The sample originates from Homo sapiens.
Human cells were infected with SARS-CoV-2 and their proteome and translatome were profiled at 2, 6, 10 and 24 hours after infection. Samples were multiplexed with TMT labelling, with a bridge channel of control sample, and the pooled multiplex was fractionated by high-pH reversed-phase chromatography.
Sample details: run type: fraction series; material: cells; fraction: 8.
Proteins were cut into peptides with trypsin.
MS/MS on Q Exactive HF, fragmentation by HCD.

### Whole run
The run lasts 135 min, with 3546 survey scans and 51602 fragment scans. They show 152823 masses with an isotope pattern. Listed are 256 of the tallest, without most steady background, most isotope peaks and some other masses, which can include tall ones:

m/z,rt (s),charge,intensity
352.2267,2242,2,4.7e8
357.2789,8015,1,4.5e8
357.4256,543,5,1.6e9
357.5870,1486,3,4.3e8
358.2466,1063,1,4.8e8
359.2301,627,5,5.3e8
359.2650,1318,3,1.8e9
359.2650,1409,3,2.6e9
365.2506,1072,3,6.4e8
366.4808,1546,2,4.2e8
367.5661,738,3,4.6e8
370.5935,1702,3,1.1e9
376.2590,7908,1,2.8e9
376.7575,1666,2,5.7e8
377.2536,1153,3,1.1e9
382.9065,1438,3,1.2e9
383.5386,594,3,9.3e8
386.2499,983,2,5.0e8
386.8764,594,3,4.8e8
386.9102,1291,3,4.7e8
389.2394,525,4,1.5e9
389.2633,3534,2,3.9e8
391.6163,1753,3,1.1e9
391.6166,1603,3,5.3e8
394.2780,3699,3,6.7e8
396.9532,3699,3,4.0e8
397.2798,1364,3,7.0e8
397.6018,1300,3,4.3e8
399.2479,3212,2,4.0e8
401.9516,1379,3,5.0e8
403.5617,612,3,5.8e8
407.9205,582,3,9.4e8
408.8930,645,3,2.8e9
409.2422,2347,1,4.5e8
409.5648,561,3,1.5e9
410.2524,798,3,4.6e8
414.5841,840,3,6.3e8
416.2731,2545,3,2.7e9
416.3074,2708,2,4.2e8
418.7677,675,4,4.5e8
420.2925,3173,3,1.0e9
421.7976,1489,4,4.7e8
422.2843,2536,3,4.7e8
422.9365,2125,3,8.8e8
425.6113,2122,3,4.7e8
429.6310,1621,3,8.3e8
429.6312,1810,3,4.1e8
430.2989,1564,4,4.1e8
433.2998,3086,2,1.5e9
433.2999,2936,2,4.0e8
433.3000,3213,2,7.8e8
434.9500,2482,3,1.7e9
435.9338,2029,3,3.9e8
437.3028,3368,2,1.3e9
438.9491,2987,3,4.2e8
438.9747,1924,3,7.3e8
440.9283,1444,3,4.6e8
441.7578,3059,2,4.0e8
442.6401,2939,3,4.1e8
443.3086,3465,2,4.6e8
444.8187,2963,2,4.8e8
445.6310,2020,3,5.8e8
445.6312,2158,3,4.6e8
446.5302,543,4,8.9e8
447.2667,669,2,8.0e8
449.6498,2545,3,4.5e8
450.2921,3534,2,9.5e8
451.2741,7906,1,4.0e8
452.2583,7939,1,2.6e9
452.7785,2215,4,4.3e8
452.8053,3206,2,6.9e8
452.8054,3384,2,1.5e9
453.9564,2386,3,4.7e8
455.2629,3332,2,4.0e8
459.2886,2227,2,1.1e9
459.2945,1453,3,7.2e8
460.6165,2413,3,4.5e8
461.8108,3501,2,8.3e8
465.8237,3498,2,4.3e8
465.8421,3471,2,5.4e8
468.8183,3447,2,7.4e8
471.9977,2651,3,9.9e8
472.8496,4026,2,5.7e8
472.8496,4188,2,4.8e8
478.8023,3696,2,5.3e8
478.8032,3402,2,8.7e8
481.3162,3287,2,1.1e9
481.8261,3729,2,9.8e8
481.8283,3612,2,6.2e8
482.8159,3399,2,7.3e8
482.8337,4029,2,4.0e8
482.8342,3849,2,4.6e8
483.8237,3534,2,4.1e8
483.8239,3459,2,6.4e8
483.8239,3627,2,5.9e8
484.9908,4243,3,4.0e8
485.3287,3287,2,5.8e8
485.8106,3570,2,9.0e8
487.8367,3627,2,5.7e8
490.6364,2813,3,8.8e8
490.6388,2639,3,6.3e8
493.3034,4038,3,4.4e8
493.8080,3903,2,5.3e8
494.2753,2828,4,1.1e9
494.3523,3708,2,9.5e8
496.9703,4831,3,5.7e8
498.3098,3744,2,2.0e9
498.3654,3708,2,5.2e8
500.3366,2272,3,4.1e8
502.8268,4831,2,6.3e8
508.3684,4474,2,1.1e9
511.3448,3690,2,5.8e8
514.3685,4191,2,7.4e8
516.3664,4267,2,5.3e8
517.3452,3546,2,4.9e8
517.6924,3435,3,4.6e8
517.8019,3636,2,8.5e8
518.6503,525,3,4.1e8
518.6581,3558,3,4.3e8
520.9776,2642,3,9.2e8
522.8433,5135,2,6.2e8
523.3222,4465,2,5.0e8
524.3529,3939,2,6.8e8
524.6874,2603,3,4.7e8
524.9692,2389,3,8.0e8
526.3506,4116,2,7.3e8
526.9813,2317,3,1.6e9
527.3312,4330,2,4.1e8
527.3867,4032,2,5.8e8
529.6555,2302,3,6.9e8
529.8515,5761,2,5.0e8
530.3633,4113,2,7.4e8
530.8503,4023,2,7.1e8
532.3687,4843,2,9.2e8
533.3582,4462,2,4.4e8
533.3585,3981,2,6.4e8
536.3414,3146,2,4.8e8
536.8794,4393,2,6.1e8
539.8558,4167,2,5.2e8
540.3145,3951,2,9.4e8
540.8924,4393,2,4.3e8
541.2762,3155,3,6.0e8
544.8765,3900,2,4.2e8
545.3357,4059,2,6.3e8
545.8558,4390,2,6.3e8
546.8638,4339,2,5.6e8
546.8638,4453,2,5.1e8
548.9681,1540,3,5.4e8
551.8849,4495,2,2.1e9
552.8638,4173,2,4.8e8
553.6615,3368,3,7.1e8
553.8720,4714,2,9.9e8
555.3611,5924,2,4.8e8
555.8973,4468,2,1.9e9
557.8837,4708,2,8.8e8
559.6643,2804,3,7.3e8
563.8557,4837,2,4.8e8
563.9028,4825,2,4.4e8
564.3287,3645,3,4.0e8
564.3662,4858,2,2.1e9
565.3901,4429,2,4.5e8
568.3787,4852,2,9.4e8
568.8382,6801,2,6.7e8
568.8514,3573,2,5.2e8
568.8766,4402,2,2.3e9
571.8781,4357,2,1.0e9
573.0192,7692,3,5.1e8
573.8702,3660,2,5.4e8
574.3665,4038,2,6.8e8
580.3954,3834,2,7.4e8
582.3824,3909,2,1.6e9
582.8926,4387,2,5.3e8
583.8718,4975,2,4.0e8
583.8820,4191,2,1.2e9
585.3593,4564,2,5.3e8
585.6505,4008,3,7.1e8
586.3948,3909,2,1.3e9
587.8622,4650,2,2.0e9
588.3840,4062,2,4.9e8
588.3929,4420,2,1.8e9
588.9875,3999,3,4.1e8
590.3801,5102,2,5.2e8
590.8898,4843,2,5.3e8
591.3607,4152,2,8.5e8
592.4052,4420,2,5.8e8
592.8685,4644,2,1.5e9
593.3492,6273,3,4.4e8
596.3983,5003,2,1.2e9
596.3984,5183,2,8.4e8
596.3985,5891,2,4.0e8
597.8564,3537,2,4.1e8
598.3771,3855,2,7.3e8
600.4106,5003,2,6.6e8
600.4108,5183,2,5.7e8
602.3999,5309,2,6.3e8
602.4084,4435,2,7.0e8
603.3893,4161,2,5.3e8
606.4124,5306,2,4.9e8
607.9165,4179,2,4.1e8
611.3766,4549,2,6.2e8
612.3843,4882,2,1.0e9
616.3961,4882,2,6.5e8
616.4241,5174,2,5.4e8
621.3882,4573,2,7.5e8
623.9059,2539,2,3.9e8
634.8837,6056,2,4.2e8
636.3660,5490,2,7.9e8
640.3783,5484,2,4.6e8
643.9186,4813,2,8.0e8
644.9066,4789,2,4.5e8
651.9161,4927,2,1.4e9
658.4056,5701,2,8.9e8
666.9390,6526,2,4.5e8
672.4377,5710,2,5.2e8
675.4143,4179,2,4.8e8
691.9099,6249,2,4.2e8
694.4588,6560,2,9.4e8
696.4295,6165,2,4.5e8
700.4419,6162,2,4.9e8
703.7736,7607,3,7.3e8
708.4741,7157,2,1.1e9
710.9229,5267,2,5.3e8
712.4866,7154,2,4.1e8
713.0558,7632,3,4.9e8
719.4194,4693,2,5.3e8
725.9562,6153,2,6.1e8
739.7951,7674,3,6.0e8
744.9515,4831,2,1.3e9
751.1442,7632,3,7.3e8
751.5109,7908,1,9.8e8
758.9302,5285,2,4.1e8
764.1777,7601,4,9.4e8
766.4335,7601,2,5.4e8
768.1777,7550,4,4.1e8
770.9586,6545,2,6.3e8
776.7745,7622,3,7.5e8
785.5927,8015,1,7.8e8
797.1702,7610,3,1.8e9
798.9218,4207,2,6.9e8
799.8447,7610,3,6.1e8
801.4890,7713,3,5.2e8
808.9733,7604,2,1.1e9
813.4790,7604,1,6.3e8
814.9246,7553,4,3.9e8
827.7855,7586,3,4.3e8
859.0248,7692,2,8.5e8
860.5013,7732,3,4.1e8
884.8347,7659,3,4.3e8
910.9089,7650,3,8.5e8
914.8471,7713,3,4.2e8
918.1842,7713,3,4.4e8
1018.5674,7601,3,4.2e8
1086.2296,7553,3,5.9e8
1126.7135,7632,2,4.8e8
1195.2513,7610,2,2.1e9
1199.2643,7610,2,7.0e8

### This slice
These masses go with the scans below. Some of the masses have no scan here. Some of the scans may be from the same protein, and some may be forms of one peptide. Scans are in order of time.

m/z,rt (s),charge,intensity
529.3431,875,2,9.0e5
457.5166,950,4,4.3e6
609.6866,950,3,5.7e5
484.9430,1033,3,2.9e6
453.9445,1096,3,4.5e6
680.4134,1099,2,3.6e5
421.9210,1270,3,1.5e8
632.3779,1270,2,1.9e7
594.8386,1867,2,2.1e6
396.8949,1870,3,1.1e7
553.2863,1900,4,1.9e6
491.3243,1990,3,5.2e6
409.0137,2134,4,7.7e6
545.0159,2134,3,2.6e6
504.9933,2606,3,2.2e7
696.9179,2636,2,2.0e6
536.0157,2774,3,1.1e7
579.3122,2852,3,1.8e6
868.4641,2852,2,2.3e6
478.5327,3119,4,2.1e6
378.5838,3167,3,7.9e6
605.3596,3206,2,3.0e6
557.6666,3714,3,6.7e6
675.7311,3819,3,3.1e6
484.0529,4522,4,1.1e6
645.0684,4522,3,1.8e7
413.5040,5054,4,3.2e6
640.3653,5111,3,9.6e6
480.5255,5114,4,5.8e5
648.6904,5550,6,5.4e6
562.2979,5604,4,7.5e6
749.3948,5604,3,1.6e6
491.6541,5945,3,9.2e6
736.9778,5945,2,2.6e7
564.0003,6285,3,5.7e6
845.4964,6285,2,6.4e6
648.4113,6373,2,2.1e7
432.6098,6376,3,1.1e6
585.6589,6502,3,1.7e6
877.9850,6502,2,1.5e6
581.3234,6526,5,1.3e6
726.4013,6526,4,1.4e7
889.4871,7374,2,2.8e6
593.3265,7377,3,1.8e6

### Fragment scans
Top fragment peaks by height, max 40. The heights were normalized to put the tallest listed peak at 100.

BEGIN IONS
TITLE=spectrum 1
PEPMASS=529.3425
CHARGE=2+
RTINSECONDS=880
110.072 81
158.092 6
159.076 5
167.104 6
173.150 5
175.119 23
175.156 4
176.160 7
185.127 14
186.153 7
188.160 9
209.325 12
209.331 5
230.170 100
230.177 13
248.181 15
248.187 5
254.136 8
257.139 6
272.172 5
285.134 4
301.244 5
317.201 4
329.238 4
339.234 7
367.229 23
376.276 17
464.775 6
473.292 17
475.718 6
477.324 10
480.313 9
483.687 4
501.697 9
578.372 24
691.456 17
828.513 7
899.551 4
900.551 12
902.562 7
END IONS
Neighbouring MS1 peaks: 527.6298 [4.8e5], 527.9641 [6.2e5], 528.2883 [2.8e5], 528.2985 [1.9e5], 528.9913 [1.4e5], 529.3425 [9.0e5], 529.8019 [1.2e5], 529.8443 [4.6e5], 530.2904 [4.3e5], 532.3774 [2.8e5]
Peak assignments: nothing assigned
Assignment: none found

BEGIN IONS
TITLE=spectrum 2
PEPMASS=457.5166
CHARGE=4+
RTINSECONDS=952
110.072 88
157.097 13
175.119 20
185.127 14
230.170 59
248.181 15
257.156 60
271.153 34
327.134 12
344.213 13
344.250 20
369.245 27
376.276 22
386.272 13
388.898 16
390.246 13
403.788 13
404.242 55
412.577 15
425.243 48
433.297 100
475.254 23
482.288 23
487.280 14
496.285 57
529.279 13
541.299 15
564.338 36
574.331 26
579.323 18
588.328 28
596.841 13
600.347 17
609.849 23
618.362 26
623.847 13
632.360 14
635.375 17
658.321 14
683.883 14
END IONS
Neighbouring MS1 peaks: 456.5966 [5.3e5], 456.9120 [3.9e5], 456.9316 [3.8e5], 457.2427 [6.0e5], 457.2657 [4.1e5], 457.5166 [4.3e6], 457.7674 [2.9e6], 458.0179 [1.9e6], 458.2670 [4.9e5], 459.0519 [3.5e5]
Peak assignments: 433.297: y2 | 230.170: intact tag | 496.285: b8-NH3²⁺ | 404.242: b6-NH3²⁺ | 564.338: y3 | 271.153: internal-GGR | 588.328: b10-NH3²⁺ | 376.276: y1 | 635.375: y4 | 632.360: b11²⁺ | 623.847: b11-NH3²⁺ | 386.272: b1 | 596.841: b10²⁺
Assignment: (+229.16)-RPAGGRPSPSAMGK(+229.16)
Confidence: high

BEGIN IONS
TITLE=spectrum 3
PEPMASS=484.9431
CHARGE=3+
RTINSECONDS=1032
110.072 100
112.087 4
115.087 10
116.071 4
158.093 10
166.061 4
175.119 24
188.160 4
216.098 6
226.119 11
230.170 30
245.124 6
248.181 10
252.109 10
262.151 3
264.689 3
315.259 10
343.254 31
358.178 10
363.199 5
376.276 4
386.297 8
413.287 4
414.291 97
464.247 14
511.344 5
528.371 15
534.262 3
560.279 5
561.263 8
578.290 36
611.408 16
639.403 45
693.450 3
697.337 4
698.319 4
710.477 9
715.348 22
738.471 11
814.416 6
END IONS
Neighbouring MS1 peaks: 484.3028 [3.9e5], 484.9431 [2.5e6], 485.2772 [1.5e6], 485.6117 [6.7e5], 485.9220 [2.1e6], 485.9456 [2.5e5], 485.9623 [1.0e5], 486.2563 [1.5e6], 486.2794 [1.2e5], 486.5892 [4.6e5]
Peak assignments: 110.072: Imm-H | 414.291: b2 | 639.403: b4 | 578.290: y5 | 343.254: b1 | 230.170: intact tag | 175.119: y1 | 715.348: y6 | 611.408: a4 | 464.247: y4 | 226.119: internal-PQ | 738.471: b5 | 315.259: a1 | 252.109: internal-HN | 158.093: y1-NH3 | 358.178: y6²⁺ | 710.477: a5 | 561.263: y5-NH3 | 386.297: a2 | 216.098: internal-NT | 814.416: y7 | 245.124: y2-NH3 | 511.344: b3 | 363.199: y3 | 560.279: y5-H2O | 112.087: Imm-R-NH3 | 698.319: y6-NH3 | 697.337: y6-H2O | 262.151: y2
Assignment: (+229.16)-LAPQVHNTTSR
Confidence: very high

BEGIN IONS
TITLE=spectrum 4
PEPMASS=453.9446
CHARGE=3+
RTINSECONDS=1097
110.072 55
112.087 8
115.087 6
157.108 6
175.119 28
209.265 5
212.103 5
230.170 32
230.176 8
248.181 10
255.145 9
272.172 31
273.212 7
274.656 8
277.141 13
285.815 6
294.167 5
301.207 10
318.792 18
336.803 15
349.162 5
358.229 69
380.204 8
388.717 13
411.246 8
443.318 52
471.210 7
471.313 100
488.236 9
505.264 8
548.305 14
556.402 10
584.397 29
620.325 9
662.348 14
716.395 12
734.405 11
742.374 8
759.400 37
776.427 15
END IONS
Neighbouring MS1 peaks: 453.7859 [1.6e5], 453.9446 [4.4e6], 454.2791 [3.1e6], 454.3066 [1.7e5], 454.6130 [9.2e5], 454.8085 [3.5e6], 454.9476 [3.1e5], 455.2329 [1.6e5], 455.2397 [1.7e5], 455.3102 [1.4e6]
Peak assignments: 471.313: b3 | 358.229: b2 | 110.072: Imm-H | 443.318: a3 | 759.400: y6-NH3 | 230.170: intact tag | 272.172: y2 | 584.397: b4 | 175.119: y1 | 776.427: y6 | 548.305: y4-NH3 | 662.348: y5-NH3 | 388.717: y6²⁺ | 301.207: b1 | 556.402: a4 | 255.145: y2-NH3 | 274.656: y4-NH3²⁺ | 112.087: Imm-R-NH3 | 411.246: y3-NH3 | 380.204: y6-NH3²⁺ | 505.264: internal-PNHR | 273.212: a1 | 157.108: y1-H2O | 212.103: internal-PN | 294.167: internal-HR | 349.162: internal-PNH
Assignment: (+229.16)-AGLLPNHRPR
Confidence: very high

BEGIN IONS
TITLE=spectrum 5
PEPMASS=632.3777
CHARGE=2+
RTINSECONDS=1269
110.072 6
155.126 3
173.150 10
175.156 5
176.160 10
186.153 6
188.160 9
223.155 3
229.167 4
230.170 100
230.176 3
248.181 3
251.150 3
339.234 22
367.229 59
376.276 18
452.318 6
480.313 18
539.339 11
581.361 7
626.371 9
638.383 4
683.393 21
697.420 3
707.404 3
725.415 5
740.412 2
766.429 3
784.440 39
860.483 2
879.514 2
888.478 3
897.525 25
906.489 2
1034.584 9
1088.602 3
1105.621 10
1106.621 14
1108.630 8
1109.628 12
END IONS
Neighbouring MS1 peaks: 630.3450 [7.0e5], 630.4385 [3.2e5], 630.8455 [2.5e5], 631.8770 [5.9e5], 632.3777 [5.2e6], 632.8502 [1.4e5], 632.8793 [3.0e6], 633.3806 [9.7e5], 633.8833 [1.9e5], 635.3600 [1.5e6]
Peak assignments: 230.170: intact tag | 367.229: b1 | 784.440: y5 | 897.525: y6 | 339.234: a1 | 683.393: y4 | 376.276: y1 | 480.313: b2 | 539.339: y2 | 626.371: y3 | 581.361: b3 | 452.318: a2 | 110.072: Imm-H | 725.415: b5 | 638.383: b4 | 707.404: b5-H2O | 697.420: a5 | 766.429: y5-H2O | 888.478: b6 | 879.514: y6-H2O | 860.483: a6
Assignment: (+229.16)-HITGSYK(+229.16)
Confidence: very high

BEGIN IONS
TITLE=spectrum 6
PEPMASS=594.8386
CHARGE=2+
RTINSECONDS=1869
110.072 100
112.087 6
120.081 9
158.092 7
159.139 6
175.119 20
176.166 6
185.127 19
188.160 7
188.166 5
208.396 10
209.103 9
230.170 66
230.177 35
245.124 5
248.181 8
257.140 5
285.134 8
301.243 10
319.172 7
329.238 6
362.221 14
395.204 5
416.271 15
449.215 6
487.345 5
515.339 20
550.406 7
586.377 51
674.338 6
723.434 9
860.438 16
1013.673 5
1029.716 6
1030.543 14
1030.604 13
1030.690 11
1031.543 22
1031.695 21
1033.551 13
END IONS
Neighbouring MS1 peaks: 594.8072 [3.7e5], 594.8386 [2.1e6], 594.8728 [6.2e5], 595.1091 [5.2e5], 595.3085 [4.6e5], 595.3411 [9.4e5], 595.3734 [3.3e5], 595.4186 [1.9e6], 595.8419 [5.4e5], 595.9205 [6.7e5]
Peak assignments: 110.072: Imm-H | 230.170: intact tag | 586.377: b4 | 515.339: b3 | 175.119: y1 | 860.438: y8 | 416.271: b2 | 362.221: b5²⁺ | 301.243: a1 | 209.103: internal-AH | 120.081: Imm-F | 723.434: b5 | 285.134: internal-HF | 158.092: y1-NH3 | 319.172: y3 | 329.238: b1 | 449.215: y4-NH3 | 674.338: y6 | 112.087: Imm-R-NH3 | 487.345: a3 | 245.124: y2-NH3 | 257.140: internal-HF-CO | 395.204: internal-SVAH
Assignment: (+229.16)-VSVAHFGSR
Confidence: very high

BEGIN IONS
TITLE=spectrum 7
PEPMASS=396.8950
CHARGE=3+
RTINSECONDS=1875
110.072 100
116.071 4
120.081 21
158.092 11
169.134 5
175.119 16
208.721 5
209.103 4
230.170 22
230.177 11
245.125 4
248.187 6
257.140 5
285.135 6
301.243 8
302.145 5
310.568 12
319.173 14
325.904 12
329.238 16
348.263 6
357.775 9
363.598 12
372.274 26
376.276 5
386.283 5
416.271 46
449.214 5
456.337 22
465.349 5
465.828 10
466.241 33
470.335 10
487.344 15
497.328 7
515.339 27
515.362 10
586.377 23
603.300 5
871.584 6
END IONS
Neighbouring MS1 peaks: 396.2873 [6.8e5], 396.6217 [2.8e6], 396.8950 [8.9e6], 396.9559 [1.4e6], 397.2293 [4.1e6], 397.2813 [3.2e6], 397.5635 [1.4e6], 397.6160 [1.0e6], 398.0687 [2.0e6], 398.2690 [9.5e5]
Same neutral mass as scan 6, at another charge and at about the same time. The peaks in common include scan 6's b1, b2, b3, b4, y1 and y3.
Peak assignments: 110.072: Imm-H | 416.271: b2 | 466.241: y4 | 515.339: b3 | 586.377: b4 | 230.170: intact tag | 120.081: Imm-F | 329.238: b1 | 175.119: y1 | 487.344: a3 | 319.173: y3 | 158.092: y1-NH3 | 301.243: a1 | 497.328: b3-H2O | 285.135: internal-HF | 603.300: y5 | 257.140: internal-HF-CO | 449.214: y4-NH3 | 302.145: y3-NH3 | 209.103: internal-AH | 245.125: y2-NH3
Assignment: (+229.16)-VSVAHFGSR
Confidence: very high

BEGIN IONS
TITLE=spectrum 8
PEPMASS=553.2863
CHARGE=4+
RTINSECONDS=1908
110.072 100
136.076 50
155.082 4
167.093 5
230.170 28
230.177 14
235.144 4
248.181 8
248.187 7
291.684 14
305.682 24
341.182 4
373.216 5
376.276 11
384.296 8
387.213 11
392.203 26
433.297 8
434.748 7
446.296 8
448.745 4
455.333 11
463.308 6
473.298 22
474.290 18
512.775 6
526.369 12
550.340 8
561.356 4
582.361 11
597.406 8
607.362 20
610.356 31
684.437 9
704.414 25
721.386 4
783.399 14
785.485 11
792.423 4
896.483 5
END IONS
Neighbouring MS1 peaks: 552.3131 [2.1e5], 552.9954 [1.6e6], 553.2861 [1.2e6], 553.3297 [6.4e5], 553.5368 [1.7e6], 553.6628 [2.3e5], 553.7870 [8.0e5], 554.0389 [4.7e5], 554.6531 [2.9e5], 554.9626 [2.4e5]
Peak assignments: 110.072: Imm-H | 230.170: intact tag | 392.203: b5²⁺ | 704.414: y5 | 607.362: y4 | 474.290: b2 | 783.399: b5 | 376.276: y1 | 550.340: y3 | 446.296: a2 | 463.308: y2 | 512.775: b7²⁺ | 896.483: b6 | 448.745: b6²⁺ | 155.082: internal-PG
Assignment: (+229.16)-PFHGDIQC(+57.02)GGHAPGSSK(+229.16)
Confidence: very high

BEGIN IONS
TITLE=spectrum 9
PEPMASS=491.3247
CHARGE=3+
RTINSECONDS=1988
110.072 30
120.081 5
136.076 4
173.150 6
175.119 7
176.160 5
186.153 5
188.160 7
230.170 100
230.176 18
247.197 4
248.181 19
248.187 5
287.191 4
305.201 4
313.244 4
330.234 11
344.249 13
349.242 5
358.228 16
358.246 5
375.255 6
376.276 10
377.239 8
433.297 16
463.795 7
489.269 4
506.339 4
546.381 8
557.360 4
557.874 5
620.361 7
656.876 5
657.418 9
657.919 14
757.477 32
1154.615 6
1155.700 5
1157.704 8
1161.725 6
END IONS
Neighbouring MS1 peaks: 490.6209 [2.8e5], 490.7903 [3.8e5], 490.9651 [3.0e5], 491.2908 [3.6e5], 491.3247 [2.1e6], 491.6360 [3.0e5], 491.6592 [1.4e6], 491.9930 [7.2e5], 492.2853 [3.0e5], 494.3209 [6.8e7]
Peak assignments: 230.170: intact tag | 757.477: y5 | 358.228: b1 | 433.297: y2 | 330.234: a1 | 376.276: y1 | 546.381: y3 | 463.795: b4²⁺ | 358.246: b2²⁺ | 557.874: y6²⁺ | 349.242: b2-H2O²⁺
Assignment: (+229.16)-QK(+229.16)PNLGK(+229.16)
Confidence: very high

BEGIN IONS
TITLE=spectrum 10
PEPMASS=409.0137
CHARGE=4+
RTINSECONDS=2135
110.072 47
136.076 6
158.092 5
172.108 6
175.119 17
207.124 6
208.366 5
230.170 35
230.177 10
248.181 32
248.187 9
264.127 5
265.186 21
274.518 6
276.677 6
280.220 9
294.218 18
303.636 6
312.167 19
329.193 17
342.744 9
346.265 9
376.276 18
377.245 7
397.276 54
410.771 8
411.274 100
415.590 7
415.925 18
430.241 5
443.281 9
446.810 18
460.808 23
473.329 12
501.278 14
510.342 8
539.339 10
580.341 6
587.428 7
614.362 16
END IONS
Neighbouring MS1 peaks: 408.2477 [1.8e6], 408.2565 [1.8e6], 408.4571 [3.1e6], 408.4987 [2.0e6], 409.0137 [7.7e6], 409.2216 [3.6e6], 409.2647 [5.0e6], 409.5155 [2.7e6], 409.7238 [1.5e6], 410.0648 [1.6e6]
Peak assignments: 411.274: b3²⁺ | 110.072: Imm-H | 230.170: intact tag | 460.808: b4²⁺ | 312.167: y3-NH3 | 294.218: b1²⁺ | 329.193: y3 | 175.119: y1 | 614.362: y6 | 501.278: y5 | 342.744: b2²⁺ | 510.342: b5²⁺ | 587.428: b1 | 274.518: b3³⁺ | 430.241: y4 | 158.092: y1-NH3
Assignment: (+229.16)-K(+229.16)PHVVIATPGR
Confidence: very high

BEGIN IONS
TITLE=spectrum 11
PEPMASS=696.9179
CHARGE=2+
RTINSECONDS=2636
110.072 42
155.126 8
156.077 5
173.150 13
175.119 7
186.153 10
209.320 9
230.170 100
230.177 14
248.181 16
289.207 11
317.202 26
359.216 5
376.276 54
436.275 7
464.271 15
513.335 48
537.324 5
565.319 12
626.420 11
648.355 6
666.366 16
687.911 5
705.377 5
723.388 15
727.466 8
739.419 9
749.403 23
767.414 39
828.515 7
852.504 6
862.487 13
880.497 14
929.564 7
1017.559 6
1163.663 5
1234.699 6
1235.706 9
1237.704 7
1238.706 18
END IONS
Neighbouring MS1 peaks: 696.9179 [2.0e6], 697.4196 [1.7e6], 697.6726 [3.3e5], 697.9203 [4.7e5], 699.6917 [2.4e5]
Peak assignments: 230.170: intact tag | 376.276: y1 | 513.335: y2 | 110.072: Imm-H | 767.414: b5 | 317.202: b1 | 749.403: b5-H2O | 666.366: b4 | 464.271: b2 | 880.497: b6 | 862.487: b6-H2O | 565.319: b3 | 289.207: a1 | 626.420: y3 | 739.419: a5 | 727.466: y4 | 436.275: a2 | 828.515: y5 | 929.564: y6 | 648.355: b4-H2O | 1017.559: b7 | 852.504: a6 | 687.911: precursor-H2O²⁺ | 537.324: a3
Assignment: (+229.16)-SFTTTIHK(+229.16)
Confidence: very high

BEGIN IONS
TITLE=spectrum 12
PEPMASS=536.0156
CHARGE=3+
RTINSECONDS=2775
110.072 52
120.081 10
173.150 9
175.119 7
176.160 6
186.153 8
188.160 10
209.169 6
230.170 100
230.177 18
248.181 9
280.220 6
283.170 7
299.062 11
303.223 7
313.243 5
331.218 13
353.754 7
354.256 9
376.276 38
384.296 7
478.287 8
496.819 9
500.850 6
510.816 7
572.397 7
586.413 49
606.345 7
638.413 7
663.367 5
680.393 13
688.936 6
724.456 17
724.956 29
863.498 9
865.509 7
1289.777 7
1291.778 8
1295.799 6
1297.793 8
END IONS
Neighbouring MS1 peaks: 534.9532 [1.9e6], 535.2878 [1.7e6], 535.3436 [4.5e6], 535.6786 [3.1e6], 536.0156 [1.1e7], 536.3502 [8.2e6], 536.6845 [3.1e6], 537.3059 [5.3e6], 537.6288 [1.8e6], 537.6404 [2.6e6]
Peak assignments: 230.170: intact tag | 586.413: y3 | 376.276: y1 | 331.218: b1 | 120.081: Imm-F | 478.287: b2 | 606.345: b3 | 303.223: a1 | 510.816: b5²⁺ | 638.413: y7²⁺ | 500.850: y5²⁺ | 663.367: b4
Assignment: (+229.16)-TFQGK(+229.16)PIK(+229.16)
Confidence: very high

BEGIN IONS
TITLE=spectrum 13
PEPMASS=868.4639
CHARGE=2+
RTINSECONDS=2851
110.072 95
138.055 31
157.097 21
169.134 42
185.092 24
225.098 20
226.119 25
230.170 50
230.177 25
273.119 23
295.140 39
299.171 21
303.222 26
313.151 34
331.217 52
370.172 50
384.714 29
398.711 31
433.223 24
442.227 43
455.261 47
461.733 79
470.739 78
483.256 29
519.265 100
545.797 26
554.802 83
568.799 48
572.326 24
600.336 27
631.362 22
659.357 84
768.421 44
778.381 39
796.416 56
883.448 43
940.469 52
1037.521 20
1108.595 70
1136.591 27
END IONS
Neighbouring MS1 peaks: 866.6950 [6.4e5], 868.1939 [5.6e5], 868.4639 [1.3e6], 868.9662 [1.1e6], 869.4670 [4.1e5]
Peak assignments: 519.265: b9²⁺ | 110.072: Imm-H | 659.357: b5 | 461.733: b8-H2O²⁺ | 470.739: b8²⁺ | 1108.595: a10 | 796.416: b6 | 331.217: b1 | 940.469: b8 | 370.172: internal-PSQG | 230.170: intact tag | 568.799: b10²⁺ | 768.421: a6 | 883.448: b7 | 295.140: internal-PSQ-H2O | 313.151: internal-PSQ | 483.256: internal-PSQGL | 1136.591: b10 | 600.336: y6 | 303.222: a1 | 572.326: b4 | 185.092: internal-PS | 273.119: internal-SQG | 631.362: a5 | 299.171: internal-QGL | 157.097: internal-PS-CO | 1037.521: b9 | 225.098: internal-SH
Assignment: (+229.16)-TPSGSHSGPVPSQGLV
Confidence: very high

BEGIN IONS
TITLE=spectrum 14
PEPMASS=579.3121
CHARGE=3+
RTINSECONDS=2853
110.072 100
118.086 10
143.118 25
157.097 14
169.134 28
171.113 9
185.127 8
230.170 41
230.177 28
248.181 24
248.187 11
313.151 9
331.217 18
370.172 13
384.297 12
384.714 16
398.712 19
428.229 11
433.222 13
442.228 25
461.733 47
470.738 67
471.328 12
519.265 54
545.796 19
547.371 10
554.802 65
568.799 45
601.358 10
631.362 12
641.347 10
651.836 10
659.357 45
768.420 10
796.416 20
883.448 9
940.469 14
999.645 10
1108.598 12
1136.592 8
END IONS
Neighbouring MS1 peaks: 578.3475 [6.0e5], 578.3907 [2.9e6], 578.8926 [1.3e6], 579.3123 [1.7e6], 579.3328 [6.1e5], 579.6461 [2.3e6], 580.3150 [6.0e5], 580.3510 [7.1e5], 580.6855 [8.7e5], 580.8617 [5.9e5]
Same neutral mass as scan 13, in a different charge state and at about the same time. Recurring here: that scan's b5, b6, b7, b8, b8²⁺, b9²⁺, b10 and b10²⁺.
Peak assignments: 110.072: Imm-H | 470.738: b8²⁺ | 519.265: b9²⁺ | 461.733: b8-H2O²⁺ | 659.357: b5 | 568.799: b10²⁺ | 230.170: intact tag | 143.118: internal-GL-CO | 442.228: b7²⁺ | 796.416: b6 | 398.712: b6²⁺ | 331.217: b1 | 940.469: b8 | 433.222: b7-H2O²⁺ | 370.172: internal-PSQG | 1108.598: a10 | 631.362: a5 | 641.347: b5-H2O | 768.420: a6 | 651.836: b12-H2O²⁺ | 118.086: y1 | 171.113: internal-GL | 313.151: internal-PSQ | 883.448: b7 | 1136.592: b10
Assignment: (+229.16)-TPSGSHSGPVPSQGLV
Confidence: very high

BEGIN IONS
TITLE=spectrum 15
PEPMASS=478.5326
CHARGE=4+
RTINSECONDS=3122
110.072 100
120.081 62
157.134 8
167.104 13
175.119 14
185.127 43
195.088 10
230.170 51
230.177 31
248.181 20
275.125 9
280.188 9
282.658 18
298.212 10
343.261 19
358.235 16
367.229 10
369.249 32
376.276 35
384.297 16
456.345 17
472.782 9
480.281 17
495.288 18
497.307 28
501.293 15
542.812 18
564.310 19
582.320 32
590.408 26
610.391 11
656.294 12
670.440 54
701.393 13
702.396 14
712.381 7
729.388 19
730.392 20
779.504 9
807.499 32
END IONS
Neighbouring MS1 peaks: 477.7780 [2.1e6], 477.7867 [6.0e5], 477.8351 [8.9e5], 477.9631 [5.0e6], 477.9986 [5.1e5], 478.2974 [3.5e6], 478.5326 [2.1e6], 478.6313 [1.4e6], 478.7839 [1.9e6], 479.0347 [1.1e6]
Peak assignments: nothing assigned
Assignment: unassigned

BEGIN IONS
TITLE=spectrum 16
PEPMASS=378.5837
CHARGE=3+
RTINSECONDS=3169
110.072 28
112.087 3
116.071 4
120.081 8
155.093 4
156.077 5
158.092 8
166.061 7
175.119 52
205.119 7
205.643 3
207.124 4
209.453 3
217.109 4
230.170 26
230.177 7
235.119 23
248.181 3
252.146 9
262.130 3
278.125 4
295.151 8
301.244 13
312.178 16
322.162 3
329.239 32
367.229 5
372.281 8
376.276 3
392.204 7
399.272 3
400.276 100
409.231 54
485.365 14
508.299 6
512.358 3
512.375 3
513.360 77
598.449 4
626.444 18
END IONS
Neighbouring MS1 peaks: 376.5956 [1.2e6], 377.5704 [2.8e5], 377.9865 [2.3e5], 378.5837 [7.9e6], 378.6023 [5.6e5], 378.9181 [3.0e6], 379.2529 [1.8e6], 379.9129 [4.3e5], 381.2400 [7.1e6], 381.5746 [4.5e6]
Peak assignments: 400.276: b2 | 513.360: b3 | 409.231: y3 | 175.119: y1 | 329.239: b1 | 110.072: Imm-H | 230.170: intact tag | 235.119: internal-PH | 626.444: b4 | 312.178: y2 | 485.365: a3 | 301.244: a1 | 372.281: a2 | 295.151: y2-NH3 | 158.092: y1-NH3 | 392.204: y3-NH3 | 205.119: y3²⁺ | 508.299: y4 | 207.124: internal-PH-CO | 598.449: a4 | 112.087: Imm-R-NH3
Assignment: (+229.16)-VAILVPHR
Confidence: very high

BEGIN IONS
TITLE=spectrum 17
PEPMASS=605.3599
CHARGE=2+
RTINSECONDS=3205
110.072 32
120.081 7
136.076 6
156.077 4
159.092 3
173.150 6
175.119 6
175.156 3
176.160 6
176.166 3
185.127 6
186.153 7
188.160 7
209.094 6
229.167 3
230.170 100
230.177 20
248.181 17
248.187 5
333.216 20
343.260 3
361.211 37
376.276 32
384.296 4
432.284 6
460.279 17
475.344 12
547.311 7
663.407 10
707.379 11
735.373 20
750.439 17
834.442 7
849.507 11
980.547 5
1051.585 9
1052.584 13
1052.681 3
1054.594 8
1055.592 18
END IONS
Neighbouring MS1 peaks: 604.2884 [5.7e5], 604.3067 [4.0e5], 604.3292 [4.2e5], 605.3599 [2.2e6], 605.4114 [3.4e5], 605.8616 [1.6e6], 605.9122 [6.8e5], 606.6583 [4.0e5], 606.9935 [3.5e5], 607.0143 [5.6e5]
Peak assignments: 230.170: intact tag | 361.211: b1 | 376.276: y1 | 735.373: b5 | 333.216: a1 | 460.279: b2 | 750.439: y5 | 475.344: y2 | 849.507: y6 | 707.379: a5 | 663.407: y4 | 834.442: b6 | 547.311: b3 | 432.284: a2
Assignment: (+229.16)-MVSGMVK(+229.16)
Confidence: very high

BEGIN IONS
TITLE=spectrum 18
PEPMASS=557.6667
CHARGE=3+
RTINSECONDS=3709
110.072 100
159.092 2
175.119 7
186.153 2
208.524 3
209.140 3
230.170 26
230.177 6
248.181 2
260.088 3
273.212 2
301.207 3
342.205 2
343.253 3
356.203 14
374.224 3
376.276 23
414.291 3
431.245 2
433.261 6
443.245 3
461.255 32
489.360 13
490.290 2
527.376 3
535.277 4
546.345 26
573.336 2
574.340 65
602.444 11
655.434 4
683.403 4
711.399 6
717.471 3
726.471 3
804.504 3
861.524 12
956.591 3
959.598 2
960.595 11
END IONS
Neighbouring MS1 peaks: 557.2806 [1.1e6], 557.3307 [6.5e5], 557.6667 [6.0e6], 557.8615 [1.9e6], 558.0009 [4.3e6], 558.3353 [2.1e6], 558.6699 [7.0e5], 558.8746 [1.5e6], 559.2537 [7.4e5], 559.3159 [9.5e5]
Peak assignments: 110.072: Imm-H | 574.340: b4 | 461.255: b3 | 546.345: a4 | 230.170: intact tag | 376.276: y1 | 356.203: b5²⁺ | 489.360: y2 | 861.524: y6 | 960.595: y7 | 602.444: y3 | 433.261: a3 | 711.399: b5 | 535.277: b9²⁺ | 683.403: a5 | 443.245: b3-H2O | 374.224: b2 | 804.504: y5 | 717.471: y4 | 260.088: internal-GSD | 342.205: internal-DLL
Assignment: (+229.16)-GSSLHVGSDLLK(+229.16)
Confidence: very high

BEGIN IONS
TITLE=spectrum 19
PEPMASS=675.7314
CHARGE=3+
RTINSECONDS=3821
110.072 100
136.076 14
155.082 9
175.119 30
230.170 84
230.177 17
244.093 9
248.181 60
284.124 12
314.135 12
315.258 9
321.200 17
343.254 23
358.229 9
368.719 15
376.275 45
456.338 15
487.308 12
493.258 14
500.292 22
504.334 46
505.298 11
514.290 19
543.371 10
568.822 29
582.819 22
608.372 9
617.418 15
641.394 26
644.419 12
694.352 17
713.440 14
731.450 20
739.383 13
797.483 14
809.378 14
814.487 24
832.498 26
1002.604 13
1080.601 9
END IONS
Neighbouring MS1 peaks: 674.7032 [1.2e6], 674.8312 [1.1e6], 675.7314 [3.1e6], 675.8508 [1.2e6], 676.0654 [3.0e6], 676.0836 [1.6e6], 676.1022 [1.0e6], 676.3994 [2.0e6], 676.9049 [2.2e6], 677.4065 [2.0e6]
Peak assignments: 110.072: Imm-H | 230.170: intact tag | 504.334: y2 | 376.275: y1 | 832.498: b6 | 641.394: y3 | 814.487: b6-H2O | 343.254: b1 | 731.450: b5 | 321.200: y3²⁺ | 456.338: b2 | 713.440: b5-H2O | 797.483: y5 | 1002.604: b8 | 284.124: internal-GPE | 487.308: y2-NH3 | 644.419: b4 | 543.371: b3 | 1080.601: y8 | 155.082: internal-GP | 315.258: a1
Assignment: (+229.16)-ILSTSTIGPEGVHQK(+229.16)
Confidence: very high

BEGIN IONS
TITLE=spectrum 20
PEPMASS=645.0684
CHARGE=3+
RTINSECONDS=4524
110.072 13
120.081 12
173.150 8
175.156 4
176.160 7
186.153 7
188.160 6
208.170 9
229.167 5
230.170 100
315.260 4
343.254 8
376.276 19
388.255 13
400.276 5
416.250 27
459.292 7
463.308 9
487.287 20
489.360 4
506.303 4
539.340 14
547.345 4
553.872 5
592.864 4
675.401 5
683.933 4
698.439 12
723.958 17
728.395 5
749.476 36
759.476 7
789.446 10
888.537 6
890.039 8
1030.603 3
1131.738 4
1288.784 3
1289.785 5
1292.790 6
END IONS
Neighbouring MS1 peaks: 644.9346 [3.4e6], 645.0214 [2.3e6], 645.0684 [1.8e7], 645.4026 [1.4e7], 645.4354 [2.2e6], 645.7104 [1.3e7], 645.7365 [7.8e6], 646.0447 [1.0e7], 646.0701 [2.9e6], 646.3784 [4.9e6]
Peak assignments: 230.170: intact tag | 749.476: y4 | 416.250: b1 | 487.287: b2 | 376.276: y1 | 723.958: y9²⁺ | 539.340: y2 | 388.255: a1 | 698.439: internal-PGSVK(+229.16) | 459.292: a2 | 759.476: y10²⁺ | 728.395: b5 | 553.872: y5²⁺ | 592.864: b7²⁺
Assignment: (+229.16)-WAPGSVK(+229.16)PIYK(+229.16)
Confidence: very high

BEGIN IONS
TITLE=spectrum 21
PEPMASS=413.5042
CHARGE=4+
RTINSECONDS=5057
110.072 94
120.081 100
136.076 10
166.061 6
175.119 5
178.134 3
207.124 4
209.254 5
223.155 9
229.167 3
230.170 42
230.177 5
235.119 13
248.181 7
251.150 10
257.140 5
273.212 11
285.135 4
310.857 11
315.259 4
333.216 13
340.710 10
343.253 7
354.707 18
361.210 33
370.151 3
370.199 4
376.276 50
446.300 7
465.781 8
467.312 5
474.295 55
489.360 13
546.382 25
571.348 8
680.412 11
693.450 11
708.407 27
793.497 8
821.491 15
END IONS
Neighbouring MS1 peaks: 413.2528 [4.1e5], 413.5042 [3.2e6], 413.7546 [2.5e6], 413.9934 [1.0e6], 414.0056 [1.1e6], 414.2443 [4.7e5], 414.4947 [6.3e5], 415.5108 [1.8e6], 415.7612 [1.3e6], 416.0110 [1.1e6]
Peak assignments: 120.081: Imm-F | 110.072: Imm-H | 474.295: b2 | 376.276: y1 | 230.170: intact tag | 361.210: b1 | 708.407: b4 | 546.382: y3 | 354.707: b4²⁺ | 821.491: b5 | 235.119: internal-PH | 489.360: y2 | 333.216: a1 | 680.412: a4 | 693.450: y4 | 251.150: internal-HL | 223.155: internal-HL-CO | 571.348: b3 | 793.497: a5 | 446.300: a2 | 257.140: internal-HF-CO | 285.135: internal-HF | 207.124: internal-PH-CO
Assignment: (+229.16)-MLPHLHFGLK(+229.16)
Confidence: very high

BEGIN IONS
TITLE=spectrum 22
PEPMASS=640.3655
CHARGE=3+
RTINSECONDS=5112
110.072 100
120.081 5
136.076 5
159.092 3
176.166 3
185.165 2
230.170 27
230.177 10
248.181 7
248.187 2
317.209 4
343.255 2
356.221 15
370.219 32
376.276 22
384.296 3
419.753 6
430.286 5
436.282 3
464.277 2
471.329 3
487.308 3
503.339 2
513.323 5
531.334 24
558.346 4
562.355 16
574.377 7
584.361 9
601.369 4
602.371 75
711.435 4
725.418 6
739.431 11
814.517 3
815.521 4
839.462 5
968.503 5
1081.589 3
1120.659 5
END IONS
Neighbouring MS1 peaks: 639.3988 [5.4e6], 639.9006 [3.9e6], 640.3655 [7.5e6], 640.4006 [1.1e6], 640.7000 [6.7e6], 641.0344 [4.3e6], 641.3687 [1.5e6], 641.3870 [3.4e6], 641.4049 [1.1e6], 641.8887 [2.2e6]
Peak assignments: 110.072: Imm-H | 602.371: b4 | 370.219: b5²⁺ | 230.170: intact tag | 531.334: b3 | 376.276: y1 | 562.355: y2 | 739.431: b5 | 584.361: b4-H2O | 574.377: a4 | 419.753: b6²⁺ | 725.418: y3 | 839.462: y4 | 430.286: b2 | 513.323: b3-H2O | 968.503: y5 | 136.076: Imm-Y | 711.435: a5 | 1081.589: y6 | 159.092: Imm-W | 503.339: a3
Assignment: (+229.16)-SLTAHVIENYWK(+229.16)
Confidence: very high

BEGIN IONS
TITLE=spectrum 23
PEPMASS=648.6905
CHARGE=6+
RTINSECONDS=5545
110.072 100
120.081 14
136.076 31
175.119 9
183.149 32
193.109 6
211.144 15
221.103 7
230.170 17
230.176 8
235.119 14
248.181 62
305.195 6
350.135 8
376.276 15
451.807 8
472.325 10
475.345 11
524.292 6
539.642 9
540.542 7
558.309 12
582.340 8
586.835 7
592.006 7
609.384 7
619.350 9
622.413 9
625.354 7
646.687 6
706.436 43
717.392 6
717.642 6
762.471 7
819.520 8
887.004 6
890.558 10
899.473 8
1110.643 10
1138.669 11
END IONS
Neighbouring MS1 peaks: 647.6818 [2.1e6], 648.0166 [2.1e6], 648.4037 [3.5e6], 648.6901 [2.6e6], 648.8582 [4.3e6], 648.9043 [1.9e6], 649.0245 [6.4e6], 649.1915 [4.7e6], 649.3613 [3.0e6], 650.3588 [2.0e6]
Peak assignments: nothing assigned
Assignment: not identified

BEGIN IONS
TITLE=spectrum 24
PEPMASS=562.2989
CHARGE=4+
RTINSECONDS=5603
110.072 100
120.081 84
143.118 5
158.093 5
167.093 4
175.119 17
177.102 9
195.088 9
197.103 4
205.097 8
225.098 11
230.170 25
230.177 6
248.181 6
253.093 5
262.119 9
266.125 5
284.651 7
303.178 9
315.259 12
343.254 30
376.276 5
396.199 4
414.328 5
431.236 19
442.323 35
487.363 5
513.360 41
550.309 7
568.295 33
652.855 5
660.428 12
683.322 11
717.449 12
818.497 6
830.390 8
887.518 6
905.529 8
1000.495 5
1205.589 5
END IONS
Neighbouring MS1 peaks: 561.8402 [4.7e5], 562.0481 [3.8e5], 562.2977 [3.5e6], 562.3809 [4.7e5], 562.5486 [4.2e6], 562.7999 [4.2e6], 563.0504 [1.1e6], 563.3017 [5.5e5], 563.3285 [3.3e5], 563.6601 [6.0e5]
Peak assignments: 110.072: Imm-H | 120.081: Imm-F | 513.360: b3 | 442.323: b2 | 568.295: y4 | 343.254: b1 | 230.170: intact tag | 431.236: y3 | 175.119: y1 | 315.259: a1 | 660.428: b4 | 717.449: b5 | 225.098: internal-SH | 683.322: y5 | 177.102: internal-FG-CO | 195.088: internal-HG | 262.119: internal-GFG | 303.178: y2 | 905.529: b7 | 830.390: y6 | 205.097: internal-FG | 284.651: y4²⁺ | 550.309: b9²⁺ | 818.497: b6 | 887.518: b7-H2O | 158.093: y1-NH3 | 266.125: internal-HQ | 253.093: internal-DH | 414.328: a2 | 1000.495: y8 | 197.103: internal-SH-CO | 167.093: internal-HG-CO
Assignment: (+229.16)-LVAFGTSHGFGLFDHQQR
Confidence: very high

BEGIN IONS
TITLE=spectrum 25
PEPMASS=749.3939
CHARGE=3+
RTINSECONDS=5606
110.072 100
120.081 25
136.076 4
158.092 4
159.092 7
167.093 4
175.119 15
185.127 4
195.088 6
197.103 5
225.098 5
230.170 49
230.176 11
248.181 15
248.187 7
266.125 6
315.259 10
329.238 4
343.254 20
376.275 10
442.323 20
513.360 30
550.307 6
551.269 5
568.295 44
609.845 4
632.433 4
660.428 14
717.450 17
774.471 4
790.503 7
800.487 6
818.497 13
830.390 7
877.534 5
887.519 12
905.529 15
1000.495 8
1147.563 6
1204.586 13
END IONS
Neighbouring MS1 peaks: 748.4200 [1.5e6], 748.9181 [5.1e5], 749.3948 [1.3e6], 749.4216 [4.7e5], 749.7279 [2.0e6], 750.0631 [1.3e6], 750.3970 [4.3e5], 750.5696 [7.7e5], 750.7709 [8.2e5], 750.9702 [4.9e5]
The same neutral mass as scan 24, in a different charge state and at about the same time. The peaks in common include that scan's b5, b6, b7, b9²⁺, y1, y4, y6 and y8.
Peak assignments: 110.072: Imm-H | 230.170: intact tag | 568.295: y4 | 513.360: b3 | 120.081: Imm-F | 442.323: b2 | 343.254: b1 | 717.450: b5 | 175.119: y1 | 905.529: b7 | 660.428: b4 | 818.497: b6 | 1204.586: y10 | 887.519: b7-H2O | 315.259: a1 | 1000.495: y8 | 830.390: y6 | 790.503: a6 | 1147.563: y9 | 195.088: internal-HG | 266.125: internal-HQ | 800.487: b6-H2O | 550.307: b9²⁺ | 197.103: internal-SH-CO | 551.269: y4-NH3 | 877.534: a7 | 225.098: internal-SH | 632.433: a4 | 158.092: y1-NH3 | 167.093: internal-HG-CO
Assignment: (+229.16)-LVAFGTSHGFGLFDHQQR
Confidence: very high

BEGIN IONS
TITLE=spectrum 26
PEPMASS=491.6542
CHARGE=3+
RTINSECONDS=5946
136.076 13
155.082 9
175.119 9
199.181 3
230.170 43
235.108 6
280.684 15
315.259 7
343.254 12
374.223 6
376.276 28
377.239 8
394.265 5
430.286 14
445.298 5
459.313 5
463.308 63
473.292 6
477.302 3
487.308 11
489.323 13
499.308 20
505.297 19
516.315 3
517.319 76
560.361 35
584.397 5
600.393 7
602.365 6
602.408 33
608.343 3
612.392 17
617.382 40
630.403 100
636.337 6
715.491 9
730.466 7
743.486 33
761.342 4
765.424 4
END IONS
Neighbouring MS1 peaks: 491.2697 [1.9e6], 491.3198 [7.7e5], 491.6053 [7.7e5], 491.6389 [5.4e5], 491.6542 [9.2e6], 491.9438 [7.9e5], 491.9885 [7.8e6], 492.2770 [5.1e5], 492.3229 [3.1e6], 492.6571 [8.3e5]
Peak assignments: 630.403: b4 | 517.319: b3 | 463.308: y2 | 230.170: intact tag | 617.382: y4 | 560.361: y3 | 602.408: a4 | 743.486: b5 | 376.276: y1 | 499.308: b3-H2O | 612.392: b4-H2O | 280.684: y3²⁺ | 430.286: b2 | 489.323: a3 | 343.254: b1 | 155.082: internal-GP | 715.491: a5 | 315.259: a1 | 730.466: y5 | 445.298: y2-H2O
Assignment: (+229.16)-LSSLIIGPSK(+229.16)
Confidence: very high

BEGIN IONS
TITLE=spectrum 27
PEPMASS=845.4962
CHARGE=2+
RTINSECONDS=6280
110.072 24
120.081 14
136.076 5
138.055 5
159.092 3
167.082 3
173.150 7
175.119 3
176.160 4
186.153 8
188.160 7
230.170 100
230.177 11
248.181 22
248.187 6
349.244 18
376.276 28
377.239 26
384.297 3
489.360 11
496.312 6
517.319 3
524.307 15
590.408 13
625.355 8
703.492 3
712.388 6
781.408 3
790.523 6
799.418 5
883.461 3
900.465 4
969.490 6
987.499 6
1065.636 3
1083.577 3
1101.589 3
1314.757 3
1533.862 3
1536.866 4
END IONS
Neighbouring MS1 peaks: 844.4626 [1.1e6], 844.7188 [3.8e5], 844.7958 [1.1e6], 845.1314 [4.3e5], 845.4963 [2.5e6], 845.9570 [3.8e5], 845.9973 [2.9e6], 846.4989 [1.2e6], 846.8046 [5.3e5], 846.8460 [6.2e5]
Peak assignments: 230.170: intact tag | 376.276: y1 | 377.239: b1 | 349.244: a1 | 524.307: b2 | 120.081: Imm-F | 590.408: y3 | 489.360: y2 | 625.355: b3 | 790.523: y5 | 496.312: a2 | 712.388: b4 | 969.490: b7-H2O | 987.499: b7 | 799.418: b5 | 900.465: b6 | 703.492: y4 | 1065.636: y8 | 781.408: b5-H2O
Assignment: (+229.16)-FFTSSTSLTLK(+229.16)
Confidence: very high

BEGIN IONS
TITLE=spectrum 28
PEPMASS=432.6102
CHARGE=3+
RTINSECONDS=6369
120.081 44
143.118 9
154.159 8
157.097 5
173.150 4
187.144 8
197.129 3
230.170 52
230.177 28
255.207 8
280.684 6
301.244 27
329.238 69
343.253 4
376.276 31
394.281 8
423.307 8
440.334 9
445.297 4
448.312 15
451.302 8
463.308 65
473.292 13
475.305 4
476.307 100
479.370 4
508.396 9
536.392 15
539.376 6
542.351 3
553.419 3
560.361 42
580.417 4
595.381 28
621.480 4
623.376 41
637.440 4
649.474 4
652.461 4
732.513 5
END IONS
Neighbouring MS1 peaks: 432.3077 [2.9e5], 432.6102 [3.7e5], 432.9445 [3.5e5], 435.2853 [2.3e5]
Peak assignments: 476.307: b2 | 329.238: b1 | 463.308: y2 | 230.170: intact tag | 120.081: Imm-F | 560.361: y3 | 623.376: b3 | 376.276: y1 | 595.381: a3 | 301.244: a1 | 448.312: a2 | 280.684: y3²⁺ | 445.297: y2-H2O | 542.351: y3-H2O
Assignment: (+229.16)-VFFLPSK(+229.16)
Confidence: very high

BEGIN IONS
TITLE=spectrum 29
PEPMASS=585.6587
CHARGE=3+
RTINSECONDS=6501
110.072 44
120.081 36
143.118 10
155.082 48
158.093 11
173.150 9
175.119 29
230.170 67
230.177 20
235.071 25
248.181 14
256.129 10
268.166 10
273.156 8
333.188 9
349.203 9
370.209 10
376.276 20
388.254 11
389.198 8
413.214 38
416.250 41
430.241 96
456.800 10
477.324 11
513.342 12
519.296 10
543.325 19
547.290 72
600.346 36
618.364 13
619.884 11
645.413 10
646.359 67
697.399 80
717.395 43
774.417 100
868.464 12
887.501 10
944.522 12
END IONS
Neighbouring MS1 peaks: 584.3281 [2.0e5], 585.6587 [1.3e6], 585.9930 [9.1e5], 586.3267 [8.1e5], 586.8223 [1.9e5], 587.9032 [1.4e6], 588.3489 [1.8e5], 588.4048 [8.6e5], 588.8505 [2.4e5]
Peak assignments: 774.417: b5 | 430.241: y4 | 697.399: y7 | 547.290: b2 | 646.359: b3 | 230.170: intact tag | 155.082: internal-PG | 717.395: b4 | 416.250: b1 | 413.214: y4-NH3 | 600.346: y6 | 175.119: y1 | 543.325: y5 | 618.364: a3 | 944.522: b7 | 868.464: y9 | 158.093: y1-NH3 | 388.254: a1 | 519.296: a2 | 887.501: b6 | 256.129: internal-PGT | 268.166: internal-PGL | 333.188: y3 | 349.203: y7²⁺
Assignment: (+229.16)-WMVAGLGNPGLPGTR
Confidence: very high

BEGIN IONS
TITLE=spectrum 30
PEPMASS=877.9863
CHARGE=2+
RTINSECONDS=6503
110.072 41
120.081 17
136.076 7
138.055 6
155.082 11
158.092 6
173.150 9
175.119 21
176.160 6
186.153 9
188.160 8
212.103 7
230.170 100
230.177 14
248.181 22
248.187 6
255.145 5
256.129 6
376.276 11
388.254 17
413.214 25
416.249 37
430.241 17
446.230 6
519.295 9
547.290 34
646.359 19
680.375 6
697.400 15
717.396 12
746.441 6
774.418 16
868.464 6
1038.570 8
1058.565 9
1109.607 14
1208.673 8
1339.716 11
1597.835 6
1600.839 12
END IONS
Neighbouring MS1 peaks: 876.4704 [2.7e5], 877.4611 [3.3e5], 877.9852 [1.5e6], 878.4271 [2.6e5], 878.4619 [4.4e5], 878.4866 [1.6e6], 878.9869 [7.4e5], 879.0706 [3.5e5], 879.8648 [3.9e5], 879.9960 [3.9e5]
Same neutral mass as scan 29, in a different charge state and at about the same time. Shared peaks include scan 29's b2, b3, b4, b5, y1, y4, y7 and y9.
Peak assignments: 230.170: intact tag | 416.249: b1 | 547.290: b2 | 413.214: y4-NH3 | 175.119: y1 | 646.359: b3 | 430.241: y4 | 388.254: a1 | 774.418: b5 | 697.400: y7 | 1109.607: y12 | 717.396: b4 | 155.082: internal-PG | 1339.716: y14 | 519.295: a2 | 1058.565: b8 | 1208.673: y13 | 1038.570: y11 | 212.103: internal-NP | 868.464: y9 | 158.092: y1-NH3 | 256.129: internal-PGT | 680.375: y7-NH3
Assignment: (+229.16)-WMVAGLGNPGLPGTR
Confidence: very high

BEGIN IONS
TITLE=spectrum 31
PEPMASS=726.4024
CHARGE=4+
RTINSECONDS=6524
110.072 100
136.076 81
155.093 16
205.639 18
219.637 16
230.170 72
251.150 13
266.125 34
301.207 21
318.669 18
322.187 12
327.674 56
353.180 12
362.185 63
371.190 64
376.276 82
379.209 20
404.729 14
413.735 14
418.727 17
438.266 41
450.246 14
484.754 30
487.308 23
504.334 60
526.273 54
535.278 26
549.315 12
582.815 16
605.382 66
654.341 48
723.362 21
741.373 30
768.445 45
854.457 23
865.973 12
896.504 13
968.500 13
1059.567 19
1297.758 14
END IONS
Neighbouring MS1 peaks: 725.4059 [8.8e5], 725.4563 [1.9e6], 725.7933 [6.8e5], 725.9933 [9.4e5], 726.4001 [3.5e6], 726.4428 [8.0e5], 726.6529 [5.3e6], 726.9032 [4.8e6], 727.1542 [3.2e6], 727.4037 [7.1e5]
Peak assignments: 110.072: Imm-H | 376.276: y1 | 136.076: Imm-Y | 230.170: intact tag | 605.382: y3 | 371.190: b5²⁺ | 362.185: b5-H2O²⁺ | 504.334: y2 | 327.674: b4²⁺ | 526.273: b8-H2O²⁺ | 654.341: b4 | 768.445: y4 | 438.266: b2 | 266.125: internal-HQ | 741.373: b5 | 484.754: b7²⁺ | 535.278: b8²⁺ | 487.308: y2-NH3 | 854.457: b6 | 723.362: b5-H2O | 301.207: b1 | 379.209: internal-LHQ | 1059.567: y6 | 318.669: b4-H2O²⁺ | 418.727: b6-H2O²⁺ | 219.637: b2²⁺ | 582.815: b9-H2O²⁺ | 450.246: internal-ALHQ | 251.150: internal-LH | 896.504: y5 | 968.500: b7 | 322.187: internal-ALH | 865.973: b14²⁺
Assignment: (+229.16)-AHTDSLNTLVALHQLYQYTQK(+229.16)
Confidence: very high

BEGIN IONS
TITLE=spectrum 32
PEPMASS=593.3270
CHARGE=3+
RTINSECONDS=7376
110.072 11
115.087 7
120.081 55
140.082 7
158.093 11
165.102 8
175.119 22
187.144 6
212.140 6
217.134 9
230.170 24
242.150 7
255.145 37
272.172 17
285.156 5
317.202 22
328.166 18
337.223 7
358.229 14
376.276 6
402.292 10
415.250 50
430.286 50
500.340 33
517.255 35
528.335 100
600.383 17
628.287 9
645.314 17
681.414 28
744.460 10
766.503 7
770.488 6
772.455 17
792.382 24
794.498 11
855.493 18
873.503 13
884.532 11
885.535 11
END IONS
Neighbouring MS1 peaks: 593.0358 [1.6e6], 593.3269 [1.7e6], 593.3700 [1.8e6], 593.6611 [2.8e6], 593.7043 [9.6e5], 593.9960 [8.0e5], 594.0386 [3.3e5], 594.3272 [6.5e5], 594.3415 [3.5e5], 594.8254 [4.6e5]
Peak assignments: 528.335: b3 | 120.081: Imm-F | 415.250: b2 | 255.145: y2-NH3 | 517.255: y5 | 500.340: a3 | 792.382: y7 | 230.170: intact tag | 175.119: y1 | 855.493: b6-H2O | 772.455: b5 | 272.172: y2 | 645.314: y6 | 358.229: b1 | 873.503: b6 | 158.093: y1-NH3 | 744.460: a5 | 628.287: y6-NH3
Assignment: (+229.16)-QGLPFTIFQGGMPR
Confidence: very high

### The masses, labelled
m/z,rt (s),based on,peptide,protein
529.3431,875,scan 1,unknown,-
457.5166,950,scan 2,(+229.16)-RPAGGRPSPSAMGK(+229.16),LARP4B
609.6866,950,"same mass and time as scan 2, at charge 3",(+229.16)-RPAGGRPSPSAMGK(+229.16),LARP4B
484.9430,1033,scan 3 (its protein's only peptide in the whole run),(+229.16)-LAPQVHNTTSR,KMT2A (rests on one peptide)
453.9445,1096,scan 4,(+229.16)-AGLLPNHRPR,MRPS18A
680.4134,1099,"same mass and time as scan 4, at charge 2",(+229.16)-AGLLPNHRPR,MRPS18A
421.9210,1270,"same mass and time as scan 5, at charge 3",(+229.16)-HITGSYK(+229.16),KARS1
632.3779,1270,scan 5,(+229.16)-HITGSYK(+229.16),KARS1
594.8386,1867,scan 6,(+229.16)-VSVAHFGSR,LLGL2
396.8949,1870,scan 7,(+229.16)-VSVAHFGSR,LLGL2
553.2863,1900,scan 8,(+229.16)-PFHGDIQC(+57.02)GGHAPGSSK(+229.16),PLXNB2
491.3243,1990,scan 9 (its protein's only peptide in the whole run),(+229.16)-QK(+229.16)PNLGK(+229.16),ABCE1 (rests on one peptide)
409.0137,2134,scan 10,(+229.16)-K(+229.16)PHVVIATPGR,DDX49
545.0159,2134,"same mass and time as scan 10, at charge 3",(+229.16)-K(+229.16)PHVVIATPGR,DDX49
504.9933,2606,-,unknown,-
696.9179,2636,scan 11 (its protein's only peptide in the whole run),(+229.16)-SFTTTIHK(+229.16),MAD2L1 (rests on one peptide)
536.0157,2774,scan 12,(+229.16)-TFQGK(+229.16)PIK(+229.16),LARP4B
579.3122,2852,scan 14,(+229.16)-TPSGSHSGPVPSQGLV,DDX49
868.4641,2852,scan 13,(+229.16)-TPSGSHSGPVPSQGLV,DDX49
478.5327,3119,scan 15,unknown,-
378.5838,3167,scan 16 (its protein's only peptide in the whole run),(+229.16)-VAILVPHR,B4GALT4 (rests on one peptide)
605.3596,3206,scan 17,(+229.16)-MVSGMVK(+229.16),KARS1
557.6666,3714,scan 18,(+229.16)-GSSLHVGSDLLK(+229.16),PLXNB2
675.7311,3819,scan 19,(+229.16)-ILSTSTIGPEGVHQK(+229.16),PALM2AKAP2 (or a close relative)
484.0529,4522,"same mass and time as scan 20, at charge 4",(+229.16)-WAPGSVK(+229.16)PIYK(+229.16),MRPS18A
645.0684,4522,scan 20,(+229.16)-WAPGSVK(+229.16)PIYK(+229.16),MRPS18A
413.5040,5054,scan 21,(+229.16)-MLPHLHFGLK(+229.16),KARS1
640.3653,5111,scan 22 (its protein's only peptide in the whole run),(+229.16)-SLTAHVIENYWK(+229.16),PPP4R3A (rests on one peptide)
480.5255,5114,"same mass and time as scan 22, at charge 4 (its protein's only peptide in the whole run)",(+229.16)-SLTAHVIENYWK(+229.16),PPP4R3A (rests on one peptide)
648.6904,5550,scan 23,unknown,-
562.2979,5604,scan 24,(+229.16)-LVAFGTSHGFGLFDHQQR,LLGL2
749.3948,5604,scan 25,(+229.16)-LVAFGTSHGFGLFDHQQR,LLGL2
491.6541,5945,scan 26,(+229.16)-LSSLIIGPSK(+229.16),LARP4B
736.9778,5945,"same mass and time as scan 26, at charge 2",(+229.16)-LSSLIIGPSK(+229.16),LARP4B
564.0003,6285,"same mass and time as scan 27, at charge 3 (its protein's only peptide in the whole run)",(+229.16)-FFTSSTSLTLK(+229.16),NUP88 (rests on one peptide)
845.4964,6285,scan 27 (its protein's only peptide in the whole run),(+229.16)-FFTSSTSLTLK(+229.16),NUP88 (rests on one peptide)
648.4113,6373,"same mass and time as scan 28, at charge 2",(+229.16)-VFFLPSK(+229.16),PLXNB2
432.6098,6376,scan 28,(+229.16)-VFFLPSK(+229.16),PLXNB2
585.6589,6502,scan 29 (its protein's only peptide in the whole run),(+229.16)-WMVAGLGNPGLPGTR,PTRH1 (rests on one peptide)
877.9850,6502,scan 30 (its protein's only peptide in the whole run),(+229.16)-WMVAGLGNPGLPGTR,PTRH1 (rests on one peptide)
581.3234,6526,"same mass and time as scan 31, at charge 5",(+229.16)-AHTDSLNTLVALHQLYQYTQK(+229.16),PLXNB2
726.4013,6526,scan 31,(+229.16)-AHTDSLNTLVALHQLYQYTQK(+229.16),PLXNB2
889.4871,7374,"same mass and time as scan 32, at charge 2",(+229.16)-QGLPFTIFQGGMPR,LLGL2
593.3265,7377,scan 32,(+229.16)-QGLPFTIFQGGMPR,LLGL2

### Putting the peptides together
- Scans 2, 12 and 26: 3 peptides of La-related protein 4B (LARP4B, Q92615). These scans cover residues 298-305, 554-563 and 711-724 of its 738 residues.
- Scans 4 and 20: 2 peptides of Large ribosomal subunit protein mL66 (MRPS18A, Q9NVS2). These scans cover residues 125-134 and 154-164 of its 196 residues.
- Scans 5, 17 and 21: 3 peptides of Lysine--tRNA ligase (KARS1, Q15046). These scans cover residues 212-221 and 357-370 of its 597 residues.
- Scans 6, 7, 24, 25 and 32: 3 peptides of LLGL scribble cell polarity complex component 2 (LLGL2, Q6P1M3). These scans cover residues 293-306, 602-619 and 846-854 of its 1020 residues.
- Scans 8, 18, 28 and 31: 4 peptides of Plexin-B2 (PLXNB2, O15031). These scans cover residues 344-360, 697-708, 1284-1290 and 1780-1800 of its 1838 residues.
- Scans 10, 13 and 14: 2 peptides of Probable ATP-dependent RNA helicase DDX49 (DDX49, Q9Y6V7). These scans cover residues 120-130 and 468-483 of its 483 residues.